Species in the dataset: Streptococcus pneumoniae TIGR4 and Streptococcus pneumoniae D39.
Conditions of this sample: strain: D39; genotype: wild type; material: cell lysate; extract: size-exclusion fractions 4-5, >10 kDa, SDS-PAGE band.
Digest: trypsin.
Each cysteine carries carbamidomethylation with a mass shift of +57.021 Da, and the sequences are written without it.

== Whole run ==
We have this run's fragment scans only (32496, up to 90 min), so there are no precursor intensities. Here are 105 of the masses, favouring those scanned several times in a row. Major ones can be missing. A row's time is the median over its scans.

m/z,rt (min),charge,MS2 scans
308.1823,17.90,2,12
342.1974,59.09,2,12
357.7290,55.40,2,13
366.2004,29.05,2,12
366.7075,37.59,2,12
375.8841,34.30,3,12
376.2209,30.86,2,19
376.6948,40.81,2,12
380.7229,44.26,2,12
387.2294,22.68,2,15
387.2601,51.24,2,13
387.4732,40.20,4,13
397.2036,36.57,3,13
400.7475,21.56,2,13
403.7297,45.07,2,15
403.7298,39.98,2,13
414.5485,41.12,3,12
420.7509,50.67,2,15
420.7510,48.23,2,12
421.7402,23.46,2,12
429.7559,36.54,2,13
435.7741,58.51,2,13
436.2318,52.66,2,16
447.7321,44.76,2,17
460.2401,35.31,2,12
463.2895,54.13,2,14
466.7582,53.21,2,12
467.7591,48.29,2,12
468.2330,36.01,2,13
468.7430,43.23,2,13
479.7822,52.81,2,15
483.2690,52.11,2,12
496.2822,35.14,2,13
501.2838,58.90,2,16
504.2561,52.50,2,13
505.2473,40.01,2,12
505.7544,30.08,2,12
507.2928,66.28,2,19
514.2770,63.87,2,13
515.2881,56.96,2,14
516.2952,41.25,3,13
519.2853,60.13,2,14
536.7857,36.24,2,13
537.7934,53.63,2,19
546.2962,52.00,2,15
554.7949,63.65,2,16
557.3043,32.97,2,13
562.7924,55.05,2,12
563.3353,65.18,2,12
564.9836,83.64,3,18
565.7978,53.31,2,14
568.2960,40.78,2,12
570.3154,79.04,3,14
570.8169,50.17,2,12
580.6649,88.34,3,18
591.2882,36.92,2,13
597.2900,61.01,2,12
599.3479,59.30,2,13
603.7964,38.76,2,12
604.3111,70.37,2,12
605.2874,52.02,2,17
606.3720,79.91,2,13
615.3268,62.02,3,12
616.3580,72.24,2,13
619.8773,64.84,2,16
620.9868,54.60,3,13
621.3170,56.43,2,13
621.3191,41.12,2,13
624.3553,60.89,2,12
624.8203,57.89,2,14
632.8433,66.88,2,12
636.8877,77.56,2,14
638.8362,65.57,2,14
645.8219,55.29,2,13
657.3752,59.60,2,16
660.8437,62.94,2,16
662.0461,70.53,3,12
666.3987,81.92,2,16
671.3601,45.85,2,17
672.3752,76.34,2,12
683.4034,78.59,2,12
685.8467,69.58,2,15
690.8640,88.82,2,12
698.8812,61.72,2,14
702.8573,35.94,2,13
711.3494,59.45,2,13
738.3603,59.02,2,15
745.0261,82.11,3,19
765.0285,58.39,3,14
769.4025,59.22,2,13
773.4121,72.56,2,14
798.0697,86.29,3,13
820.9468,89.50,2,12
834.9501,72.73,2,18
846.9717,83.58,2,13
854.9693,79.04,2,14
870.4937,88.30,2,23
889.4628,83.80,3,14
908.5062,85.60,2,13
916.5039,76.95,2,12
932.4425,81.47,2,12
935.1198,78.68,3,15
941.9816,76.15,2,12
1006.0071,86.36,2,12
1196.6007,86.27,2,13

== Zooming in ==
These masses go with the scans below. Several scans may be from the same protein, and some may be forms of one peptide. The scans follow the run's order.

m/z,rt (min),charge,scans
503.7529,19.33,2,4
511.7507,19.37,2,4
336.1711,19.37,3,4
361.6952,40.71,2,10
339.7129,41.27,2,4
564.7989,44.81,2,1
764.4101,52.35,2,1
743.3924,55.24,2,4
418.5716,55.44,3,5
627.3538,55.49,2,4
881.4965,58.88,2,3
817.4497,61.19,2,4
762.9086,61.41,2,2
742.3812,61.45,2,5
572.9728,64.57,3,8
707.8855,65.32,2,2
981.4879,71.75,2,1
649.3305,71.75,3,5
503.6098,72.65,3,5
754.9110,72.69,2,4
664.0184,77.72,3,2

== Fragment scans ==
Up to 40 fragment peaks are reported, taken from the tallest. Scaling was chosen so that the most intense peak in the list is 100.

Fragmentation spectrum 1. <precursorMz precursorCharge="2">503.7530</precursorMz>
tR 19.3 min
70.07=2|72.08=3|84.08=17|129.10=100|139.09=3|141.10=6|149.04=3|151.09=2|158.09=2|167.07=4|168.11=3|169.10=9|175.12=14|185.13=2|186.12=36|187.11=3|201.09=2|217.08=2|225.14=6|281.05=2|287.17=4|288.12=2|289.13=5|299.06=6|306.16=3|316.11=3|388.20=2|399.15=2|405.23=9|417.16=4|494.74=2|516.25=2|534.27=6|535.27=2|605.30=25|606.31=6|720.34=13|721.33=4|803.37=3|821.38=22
Match: GKTDAEVMR
Conf.: 0.99
Other possibilities: n/a
Source protein: Glutamate dehydrogenase (gdhA, A0A0H2UQJ7)
Ion assignments:
* 72.08 = imm. V
* 158.09 = y1-NH3
* 168.11 = b2-H2O
* 169.10 = b2-NH3
* 175.12 = y1
* 186.12 = b2
* 201.09 = internal-AE
* 217.08 = internal-TD
* 287.17 = b3
* 288.12 = internal-TDA
* 289.13 = y2-NH3
* 306.16 = y2
* 316.11 = internal-DAE
* 388.20 = y3-NH3
* 405.23 = y3
* 417.16 = internal-TDAE
* 534.27 = y4
* 720.34 = y6
* 803.37 = y7-H2O
* 821.38 = y7

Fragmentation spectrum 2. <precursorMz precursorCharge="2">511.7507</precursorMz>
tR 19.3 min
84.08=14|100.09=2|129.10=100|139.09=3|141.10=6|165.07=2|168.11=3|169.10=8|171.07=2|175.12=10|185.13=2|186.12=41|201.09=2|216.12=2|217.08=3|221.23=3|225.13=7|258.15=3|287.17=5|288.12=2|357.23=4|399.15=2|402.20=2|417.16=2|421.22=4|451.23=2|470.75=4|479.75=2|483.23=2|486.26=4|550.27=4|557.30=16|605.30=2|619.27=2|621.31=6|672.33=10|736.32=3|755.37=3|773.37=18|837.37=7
Relative to scan 1, the neutral mass is about 16.00 Da heavier. The peaks in common include that scan's b2, b3 and y1. Moved by the same mass: scan 1's y3 to 421.22, y4 to 550.27, y6 to 736.32, y7 to 837.37.
Match: GKTDAEVM[Oxidation]R
Conf.: 0.99
Other possibilities: n/a
Source protein: Glutamate dehydrogenase (gdhA, A0A0H2UQJ7)
Ion assignments:
* 84.08 = imm. K-NH3
* 168.11 = b2-H2O
* 169.10 = b2-NH3
* 175.12 = y1
* 186.12 = b2
* 287.17 = b3
* 288.12 = internal-TDA
* 357.23 = y3-CH4SO
* 402.20 = b4
* 417.16 = internal-TDAE
* 421.22 = y3
* 479.75 = prec-CH4SO 2+
* 483.23 = y8 2+
* 550.27 = y4
* 557.30 = y5-CH4SO
* 621.31 = y5
* 672.33 = y6-CH4SO
* 736.32 = y6
* 773.37 = y7-CH4SO
* 837.37 = y7

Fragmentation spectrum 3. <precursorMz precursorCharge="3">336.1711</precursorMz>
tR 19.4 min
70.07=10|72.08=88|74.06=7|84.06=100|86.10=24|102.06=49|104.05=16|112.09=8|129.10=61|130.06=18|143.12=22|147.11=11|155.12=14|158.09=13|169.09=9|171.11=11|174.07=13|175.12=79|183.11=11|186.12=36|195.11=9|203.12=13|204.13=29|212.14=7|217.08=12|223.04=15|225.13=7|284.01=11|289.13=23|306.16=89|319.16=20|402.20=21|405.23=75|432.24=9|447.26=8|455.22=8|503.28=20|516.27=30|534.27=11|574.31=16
Same neutral mass as scan 1, in a different charge state and at about the same time. The peaks in common include that scan's b2, y1, y2, y3 and y4.
Match: GKTDAEVMR
Conf.: 0.99
Other possibilities: n/a
Source protein: Glutamate dehydrogenase (gdhA, A0A0H2UQJ7)
Ion assignments:
* 72.08 = imm. V
* 74.06 = imm. T
* 102.06 = imm. E
* 104.05 = imm. M
* 112.09 = imm. R-NH3
* 158.09 = y1-NH3
* 169.09 = b2-NH3
* 175.12 = y1
* 186.12 = b2
* 203.12 = y3 2+
* 217.08 = internal-TD
* 289.13 = y2-NH3
* 306.16 = y2
* 402.20 = b4
* 405.23 = y3
* 455.22 = b5-H2O
* 534.27 = y4

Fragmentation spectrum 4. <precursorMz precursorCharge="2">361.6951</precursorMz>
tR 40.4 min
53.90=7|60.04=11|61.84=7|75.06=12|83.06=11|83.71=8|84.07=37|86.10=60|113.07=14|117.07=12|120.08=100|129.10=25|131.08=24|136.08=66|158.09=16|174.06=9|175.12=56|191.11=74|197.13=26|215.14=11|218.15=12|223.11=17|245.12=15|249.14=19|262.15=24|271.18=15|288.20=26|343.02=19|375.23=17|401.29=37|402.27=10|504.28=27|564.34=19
Match: none found

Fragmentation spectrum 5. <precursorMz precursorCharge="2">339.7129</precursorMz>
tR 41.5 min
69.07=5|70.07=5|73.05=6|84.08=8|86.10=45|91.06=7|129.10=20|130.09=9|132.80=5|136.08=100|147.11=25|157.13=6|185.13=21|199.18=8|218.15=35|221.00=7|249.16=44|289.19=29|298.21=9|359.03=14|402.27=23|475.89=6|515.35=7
Match: unidentified

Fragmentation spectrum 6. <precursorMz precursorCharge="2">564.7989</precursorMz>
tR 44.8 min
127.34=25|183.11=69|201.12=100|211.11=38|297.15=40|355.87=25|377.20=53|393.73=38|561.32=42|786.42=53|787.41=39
Match: EVNPQAITEK
Conf.: 0.90
Other possibilities: n/a
Source protein: CCA-adding enzyme (cca, Q97PP9)
Ion assignments:
* 201.12 = a2
* 211.11 = b2-H2O
* 297.15 = internal-PQA
* 377.20 = y3
* 393.73 = y7 2+
* 561.32 = y5
* 786.42 = y7

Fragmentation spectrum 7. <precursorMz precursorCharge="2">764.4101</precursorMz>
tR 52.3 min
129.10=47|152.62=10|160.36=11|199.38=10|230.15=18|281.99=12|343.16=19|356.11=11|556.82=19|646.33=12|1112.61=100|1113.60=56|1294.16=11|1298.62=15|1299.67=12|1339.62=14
Match: TKGEPGTGDIVQAVR
Conf.: 0.60
Other possibilities: n/a
Source protein: Pyridoxal 5'-phosphate synthase subunit PdxS (pdxS, Q04JN5), if the peptide is right
Ion assignments:
* 230.15 = b2
* 556.82 = y11 2+
* 1112.61 = y11

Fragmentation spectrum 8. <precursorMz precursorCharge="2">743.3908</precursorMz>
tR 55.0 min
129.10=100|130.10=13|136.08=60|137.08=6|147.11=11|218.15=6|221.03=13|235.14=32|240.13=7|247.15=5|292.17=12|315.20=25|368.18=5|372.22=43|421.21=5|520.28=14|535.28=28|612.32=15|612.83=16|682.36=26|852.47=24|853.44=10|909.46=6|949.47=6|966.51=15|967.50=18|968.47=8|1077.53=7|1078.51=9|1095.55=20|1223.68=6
Match: VYKENGIFYGPAK
Conf.: 0.99
Other possibilities: n/a
Source protein: Glutamate dehydrogenase (gdhA, A0A0H2UQJ7)
Ion assignments:
* 129.10 = y1-H2O
* 136.08 = imm. Y
* 147.11 = y1
* 218.15 = y2
* 235.14 = a2
* 292.17 = internal-YK
* 315.20 = y3
* 372.22 = y4
* 421.21 = internal-YKE
* 520.28 = b4
* 535.28 = y5
* 612.32 = y11 2+
* 612.83 = y11 2+ M+1
* 682.36 = y6
* 852.47 = y8
* 949.47 = y9-NH3
* 966.51 = y9
* 1077.53 = y10-H2O
* 1078.51 = y10-NH3
* 1095.55 = y10

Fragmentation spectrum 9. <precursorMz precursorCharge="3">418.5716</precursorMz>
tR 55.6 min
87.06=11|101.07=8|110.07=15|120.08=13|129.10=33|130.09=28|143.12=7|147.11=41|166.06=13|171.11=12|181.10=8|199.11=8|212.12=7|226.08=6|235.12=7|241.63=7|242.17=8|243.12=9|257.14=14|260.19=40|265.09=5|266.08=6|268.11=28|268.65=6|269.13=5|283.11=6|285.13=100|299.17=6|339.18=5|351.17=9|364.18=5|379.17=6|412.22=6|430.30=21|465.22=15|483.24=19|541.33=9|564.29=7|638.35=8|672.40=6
Match: FHPTVNQGILK
Conf.: 0.99
Other possibilities: n/a
Source protein: Glutamate dehydrogenase (gdhA, A0A0H2UQJ7)
Ion assignments:
* 87.06 = imm. N
* 101.07 = imm. Q
* 110.07 = imm. H
* 120.08 = imm. F
* 129.10 = y1-H2O
* 130.09 = y1-NH3
* 143.12 = internal-GI-CO
* 147.11 = y1
* 171.11 = internal-GI
* 181.10 = internal-PT-H2O
* 199.11 = internal-PT
* 235.12 = internal-HP
* 257.14 = a2
* 285.13 = b2
* 299.17 = internal-QGI
* 364.18 = b3-H2O
* 430.30 = y4
* 465.22 = b4-H2O
* 483.24 = b4
* 541.33 = y5-NH3
* 564.29 = b5-H2O
* 672.40 = y6

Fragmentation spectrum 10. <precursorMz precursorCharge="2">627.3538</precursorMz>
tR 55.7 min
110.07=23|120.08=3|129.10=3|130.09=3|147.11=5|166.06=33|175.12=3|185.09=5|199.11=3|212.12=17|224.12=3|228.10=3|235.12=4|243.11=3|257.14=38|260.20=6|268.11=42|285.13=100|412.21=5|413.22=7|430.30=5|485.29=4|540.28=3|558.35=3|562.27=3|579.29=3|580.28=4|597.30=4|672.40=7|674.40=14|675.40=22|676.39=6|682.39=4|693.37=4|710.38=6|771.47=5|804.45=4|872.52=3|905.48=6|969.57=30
Same neutral mass as scan 9, in a different charge state and at about the same time. The peaks in common include scan 9's b2, y1, y4 and y6.
Match: FHPTVNQGILK
Conf.: 0.99
Other possibilities: n/a
Source protein: Glutamate dehydrogenase (gdhA, A0A0H2UQJ7)
Ion assignments:
* 110.07 = imm. H
* 120.08 = imm. F
* 129.10 = y1-H2O
* 130.09 = y1-NH3
* 147.11 = y1
* 199.11 = internal-PT
* 235.12 = internal-HP
* 243.11 = internal-NQ
* 257.14 = a2
* 260.20 = y2
* 285.13 = b2
* 413.22 = internal-NQGI
* 430.30 = y4
* 485.29 = y9 2+
* 540.28 = internal-PTVNQ
* 558.35 = y5
* 597.30 = internal-PTVNQG
* 672.40 = y6
* 771.47 = y7
* 872.52 = y8
* 969.57 = y9

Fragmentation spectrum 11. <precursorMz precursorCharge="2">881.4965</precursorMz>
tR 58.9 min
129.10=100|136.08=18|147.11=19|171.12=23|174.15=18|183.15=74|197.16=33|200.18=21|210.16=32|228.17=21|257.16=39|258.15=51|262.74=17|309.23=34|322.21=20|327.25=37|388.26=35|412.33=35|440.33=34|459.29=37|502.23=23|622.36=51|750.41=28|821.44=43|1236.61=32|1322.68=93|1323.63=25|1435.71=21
Match: KVVISGSGNVAQYALQK
Conf.: 0.99
Other possibilities: n/a
Source protein: Glutamate dehydrogenase (gdhA, A0A0H2UQJ7)
Ion assignments:
* 129.10 = y1-H2O
* 136.08 = imm. Y
* 147.11 = y1
* 171.12 = internal-VA
* 200.18 = a2
* 210.16 = b2-H2O
* 228.17 = b2
* 257.16 = y2-H2O
* 258.15 = y2-NH3
* 309.23 = b3-H2O
* 327.25 = b3
* 388.26 = y3
* 412.33 = a4
* 440.33 = b4
* 459.29 = y4
* 622.36 = y5
* 750.41 = y6
* 821.44 = y7
* 1322.68 = y13

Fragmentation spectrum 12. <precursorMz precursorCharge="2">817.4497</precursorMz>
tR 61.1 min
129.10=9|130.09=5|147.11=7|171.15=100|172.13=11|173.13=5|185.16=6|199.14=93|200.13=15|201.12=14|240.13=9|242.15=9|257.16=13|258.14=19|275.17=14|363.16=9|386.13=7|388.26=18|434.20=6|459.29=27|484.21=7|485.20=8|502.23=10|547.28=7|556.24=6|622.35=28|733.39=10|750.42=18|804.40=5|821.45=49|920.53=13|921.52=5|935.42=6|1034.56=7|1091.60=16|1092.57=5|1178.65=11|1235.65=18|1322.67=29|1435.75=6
Relative to scan 11, the neutral mass is about 128.09 Da lighter. Shared peaks include that scan's y1, y3, y4, y5, y6, y7 and y13.
Match: VVISGSGNVAQYALQK
Conf.: 0.99
Other possibilities: n/a
Source protein: Glutamate dehydrogenase (gdhA, A0A0H2UQJ7)
Ion assignments:
* 129.10 = y1-H2O
* 130.09 = y1-NH3
* 147.11 = y1
* 171.15 = a2
* 173.13 = internal-IS-CO
* 199.14 = b2
* 201.12 = internal-IS
* 242.15 = internal-LQ
* 257.16 = y2-H2O
* 258.14 = y2-NH3
* 275.17 = y2
* 363.16 = internal-AQY
* 388.26 = y3
* 434.20 = internal-AQYA
* 459.29 = y4
* 622.35 = y5
* 733.39 = y6-NH3
* 750.42 = y6
* 821.45 = y7
* 920.53 = y8
* 1034.56 = y9
* 1091.60 = y10
* 1235.65 = y12
* 1322.67 = y13
* 1435.75 = y14

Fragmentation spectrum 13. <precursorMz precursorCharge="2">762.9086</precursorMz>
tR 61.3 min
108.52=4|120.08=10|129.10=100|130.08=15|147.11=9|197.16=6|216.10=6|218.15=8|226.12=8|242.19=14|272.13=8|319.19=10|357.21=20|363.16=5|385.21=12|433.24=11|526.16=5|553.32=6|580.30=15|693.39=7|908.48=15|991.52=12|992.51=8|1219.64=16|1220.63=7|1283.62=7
Match: LKDIM[Oxidation]TNIFNTAK
Conf.: 0.99
Other possibilities: n/a
Source protein: Glutamate dehydrogenase (gdhA, A0A0H2UQJ7)
Ion assignments:
* 120.08 = imm. F
* 129.10 = y1-H2O
* 147.11 = y1
* 218.15 = y2
* 242.19 = b2
* 319.19 = y3
* 357.21 = b3
* 433.24 = y4
* 580.30 = y5
* 693.39 = y6
* 908.48 = y8
* 991.52 = y9-CH4SO
* 1283.62 = y11

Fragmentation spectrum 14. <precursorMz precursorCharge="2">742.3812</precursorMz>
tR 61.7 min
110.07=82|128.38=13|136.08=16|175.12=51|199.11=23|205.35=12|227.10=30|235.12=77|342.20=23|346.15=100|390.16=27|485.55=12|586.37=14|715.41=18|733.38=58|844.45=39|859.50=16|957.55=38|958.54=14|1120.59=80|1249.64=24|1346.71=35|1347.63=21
Match: HPEYIEENILAR
Conf.: 0.99
Other possibilities: n/a
Source protein: Glutamate dehydrogenase (gdhA, A0A0H2UQJ7)
Ion assignments:
* 110.07 = imm. H
* 136.08 = imm. Y
* 175.12 = y1
* 199.11 = internal-PE-CO
* 227.10 = internal-PE
* 235.12 = b2
* 346.15 = b3-H2O
* 390.16 = internal-PEY
* 586.37 = y5
* 715.41 = y6
* 733.38 = prec-H2O 2+
* 844.45 = y7
* 957.55 = y8
* 1120.59 = y9
* 1249.64 = y10
* 1346.71 = y11

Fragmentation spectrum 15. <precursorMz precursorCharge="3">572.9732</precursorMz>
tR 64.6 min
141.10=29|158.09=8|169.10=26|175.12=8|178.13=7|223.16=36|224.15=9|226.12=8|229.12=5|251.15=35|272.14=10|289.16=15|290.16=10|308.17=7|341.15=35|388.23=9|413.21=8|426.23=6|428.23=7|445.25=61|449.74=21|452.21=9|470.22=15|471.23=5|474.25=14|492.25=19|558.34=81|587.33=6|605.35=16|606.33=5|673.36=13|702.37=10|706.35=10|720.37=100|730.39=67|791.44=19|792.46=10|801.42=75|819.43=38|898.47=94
Match: HIGPSLDVPAGDIGVGGR
Conf.: 0.99
Other possibilities: n/a
Source protein: Glutamate dehydrogenase (gdhA, A0A0H2UQJ7)
Ion assignments:
* 141.10 = internal-PA-CO
* 158.09 = y1-NH3
* 169.10 = internal-PA
* 175.12 = y1
* 223.16 = a2
* 226.12 = internal-PAG
* 229.12 = internal-LD
* 251.15 = b2
* 272.14 = y3-NH3
* 289.16 = y3
* 290.16 = b3-H2O
* 308.17 = b3
* 341.15 = internal-PAGD
* 388.23 = y4
* 428.23 = y5-NH3
* 445.25 = y5
* 449.74 = y10 2+
* 474.25 = b5-H2O
* 492.25 = b5
* 558.34 = y6
* 587.33 = b6-H2O
* 605.35 = b6
* 673.36 = y7
* 702.37 = b7-H2O
* 720.37 = b7
* 730.39 = y8
* 791.44 = a8
* 801.42 = y9
* 819.43 = b8
* 898.47 = y10

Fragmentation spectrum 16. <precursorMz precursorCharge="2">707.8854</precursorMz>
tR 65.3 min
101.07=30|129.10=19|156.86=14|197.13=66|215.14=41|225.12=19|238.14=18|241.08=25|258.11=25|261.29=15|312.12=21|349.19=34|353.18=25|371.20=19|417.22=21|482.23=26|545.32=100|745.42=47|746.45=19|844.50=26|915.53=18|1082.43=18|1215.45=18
Match: EIQEAVSIPVMAK
Conf.: 0.99
Other possibilities: n/a
Source protein: Pyridoxal 5'-phosphate synthase subunit PdxS (pdxS, Q04JN5)
Ion assignments:
* 101.07 = imm. Q
* 129.10 = y1-H2O
* 197.13 = internal-PV
* 215.14 = a2
* 225.12 = b2-H2O
* 349.19 = y3
* 353.18 = b3-H2O
* 371.20 = b3
* 482.23 = b4-H2O
* 545.32 = y5
* 745.42 = y7
* 844.50 = y8
* 915.53 = y9

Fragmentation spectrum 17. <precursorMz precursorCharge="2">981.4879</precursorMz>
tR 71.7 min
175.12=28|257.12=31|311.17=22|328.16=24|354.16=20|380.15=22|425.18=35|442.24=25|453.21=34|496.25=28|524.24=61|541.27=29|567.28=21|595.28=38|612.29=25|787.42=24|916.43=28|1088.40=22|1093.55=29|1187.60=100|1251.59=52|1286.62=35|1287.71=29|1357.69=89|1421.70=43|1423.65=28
Match: AANAGGVAVSALEM[Oxidation]SQNSLR
Conf.: 0.90
Other possibilities: n/a
Source protein: Glutamate dehydrogenase (gdhA, A0A0H2UQJ7)
Ion assignments:
* 175.12 = y1
* 257.12 = b3
* 328.16 = b4
* 425.18 = b6-NH3
* 524.24 = b7-NH3
* 541.27 = b7
* 595.28 = b8-NH3
* 1093.55 = y9
* 1187.60 = y11-CH4SO
* 1251.59 = y11
* 1421.70 = y13

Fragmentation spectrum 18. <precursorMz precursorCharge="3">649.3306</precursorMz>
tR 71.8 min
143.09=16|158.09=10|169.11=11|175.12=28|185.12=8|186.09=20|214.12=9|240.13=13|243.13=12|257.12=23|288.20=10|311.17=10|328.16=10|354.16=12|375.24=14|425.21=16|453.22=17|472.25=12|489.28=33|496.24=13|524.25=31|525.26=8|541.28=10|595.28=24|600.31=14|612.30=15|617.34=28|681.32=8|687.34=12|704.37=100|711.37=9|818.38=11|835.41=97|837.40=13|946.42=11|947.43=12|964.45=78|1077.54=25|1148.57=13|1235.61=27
Against scan 17, this peptide measures about 15.99 Da lighter. Recurring here: that scan's b3, b4, b7 and y1. Moved by the same mass: scan 17's y9 to 1077.54, y11 to 1235.61.
Match: AANAGGVAVSALEMSQNSLR
Conf.: 0.99
Other possibilities: n/a
Source protein: Glutamate dehydrogenase (gdhA, A0A0H2UQJ7)
Ion assignments:
* 158.09 = y1-NH3
* 175.12 = y1
* 214.12 = internal-GGV
* 243.13 = internal-LE
* 257.12 = b3
* 288.20 = y2
* 328.16 = b4
* 375.24 = y3
* 472.25 = y4-NH3
* 489.28 = y4
* 524.25 = b7-NH3
* 541.28 = b7
* 595.28 = b8-NH3
* 600.31 = y5-NH3
* 612.30 = b8
* 617.34 = y5
* 687.34 = y6-NH3
* 704.37 = y6
* 818.38 = y7-NH3
* 835.41 = y7
* 946.42 = y8-H2O
* 947.43 = y8-NH3
* 964.45 = y8
* 1077.54 = y9
* 1148.57 = y10
* 1235.61 = y11

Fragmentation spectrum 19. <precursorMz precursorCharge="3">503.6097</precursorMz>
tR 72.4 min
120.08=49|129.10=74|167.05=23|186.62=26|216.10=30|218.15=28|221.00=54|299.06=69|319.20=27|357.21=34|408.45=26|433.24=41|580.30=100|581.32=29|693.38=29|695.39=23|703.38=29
Against scan 13, the neutral mass is about 16.00 Da lighter. Shared peaks include that scan's b3, y2, y3, y4 and y5.
Match: LKDIMTNIFNTAK
Conf.: 0.90
Other possibilities: n/a
Source protein: Glutamate dehydrogenase (gdhA, A0A0H2UQJ7)
Ion assignments:
* 120.08 = imm. F
* 129.10 = y1-H2O
* 216.10 = internal-TN
* 218.15 = y2
* 319.20 = y3
* 357.21 = b3
* 433.24 = y4
* 580.30 = y5

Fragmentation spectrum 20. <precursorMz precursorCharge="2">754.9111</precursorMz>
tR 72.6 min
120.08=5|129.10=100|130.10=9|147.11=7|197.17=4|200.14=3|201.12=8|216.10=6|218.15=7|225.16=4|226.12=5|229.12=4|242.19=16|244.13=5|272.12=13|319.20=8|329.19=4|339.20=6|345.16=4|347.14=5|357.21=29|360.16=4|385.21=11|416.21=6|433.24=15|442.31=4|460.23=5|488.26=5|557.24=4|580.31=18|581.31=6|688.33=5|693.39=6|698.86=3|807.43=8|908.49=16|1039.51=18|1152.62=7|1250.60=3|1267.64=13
Same neutral mass as scan 19, in a different charge state and at about the same time. Recurring here: scan 19's b3, y2, y3, y4 and y5.
Match: LKDIMTNIFNTAK
Conf.: 0.99
Other possibilities: n/a
Source protein: Glutamate dehydrogenase (gdhA, A0A0H2UQJ7)
Ion assignments:
* 120.08 = imm. F
* 129.10 = y1-H2O
* 147.11 = y1
* 201.12 = y2-NH3
* 216.10 = internal-TN
* 218.15 = y2
* 225.16 = b2-NH3
* 229.12 = internal-DI
* 242.19 = b2
* 244.13 = internal-KD
* 319.20 = y3
* 339.20 = b3-H2O
* 357.21 = b3
* 360.16 = internal-DIM
* 416.21 = y4-NH3
* 433.24 = y4
* 580.31 = y5
* 693.39 = y6
* 807.43 = y7
* 908.49 = y8
* 1039.51 = y9
* 1152.62 = y10
* 1250.60 = y11-NH3
* 1267.64 = y11

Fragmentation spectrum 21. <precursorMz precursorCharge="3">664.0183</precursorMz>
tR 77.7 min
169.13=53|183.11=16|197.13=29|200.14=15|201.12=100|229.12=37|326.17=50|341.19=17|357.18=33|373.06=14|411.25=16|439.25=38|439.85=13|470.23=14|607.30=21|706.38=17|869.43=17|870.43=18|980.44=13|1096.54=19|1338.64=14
Match: DLQVPVELVQYVHEHGK
Conf.: 0.99
Other possibilities: n/a
Source protein: Pyridoxal 5'-phosphate synthase subunit PdxS (pdxS, Q04JN5)
Ion assignments:
* 169.13 = internal-VP-CO
* 197.13 = internal-VP
* 201.12 = a2
* 229.12 = b2
* 326.17 = internal-PVE
* 341.19 = y3
* 357.18 = b3
* 470.23 = y4
* 607.30 = y5
* 706.38 = y6
* 869.43 = y7
* 870.43 = y7 M+1
* 1096.54 = y9

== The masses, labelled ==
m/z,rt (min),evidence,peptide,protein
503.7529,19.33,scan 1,GKTDAEVMR,gdhA
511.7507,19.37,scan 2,GKTDAEVM[Oxidation]R,gdhA
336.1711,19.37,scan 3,GKTDAEVMR,gdhA
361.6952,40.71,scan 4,unlabelled,-
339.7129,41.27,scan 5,unlabelled,-
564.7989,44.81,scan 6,EVNPQAITEK,cca
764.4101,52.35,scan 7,TKGEPGTGDIVQAVR (uncertain),"pdxS, if the peptide is right"
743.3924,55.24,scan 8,VYKENGIFYGPAK,gdhA
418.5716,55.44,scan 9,FHPTVNQGILK,gdhA
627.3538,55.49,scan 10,FHPTVNQGILK,gdhA
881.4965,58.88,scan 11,KVVISGSGNVAQYALQK,gdhA
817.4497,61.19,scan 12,VVISGSGNVAQYALQK,gdhA
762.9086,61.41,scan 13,LKDIM[Oxidation]TNIFNTAK,gdhA
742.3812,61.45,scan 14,HPEYIEENILAR,gdhA
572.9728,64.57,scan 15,HIGPSLDVPAGDIGVGGR,gdhA
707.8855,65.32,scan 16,EIQEAVSIPVMAK,pdxS
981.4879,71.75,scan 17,AANAGGVAVSALEM[Oxidation]SQNSLR,gdhA
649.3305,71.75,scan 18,AANAGGVAVSALEMSQNSLR,gdhA
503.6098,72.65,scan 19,LKDIMTNIFNTAK,gdhA
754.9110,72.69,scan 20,LKDIMTNIFNTAK,gdhA
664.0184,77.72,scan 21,DLQVPVELVQYVHEHGK,pdxS

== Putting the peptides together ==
- Scans 1, 2, 3, 8, 9, 10, 11, 12, 13, 14, 15, 17, 18, 19 and 20: 9 peptides of Glutamate dehydrogenase (gdhA, A0A0H2UQJ7). These scans cover residues 43-54, 98-108, 138-146, 158-175, 235-251, 358-390 and 402-414 of its 448 residues.
- Scans 16 and 21: 2 peptides of Pyridoxal 5'-phosphate synthase subunit PdxS (pdxS, Q04JN5). These scans cover residues 68-80 and 187-203 of its 291 residues. Scan 7 may belong here too.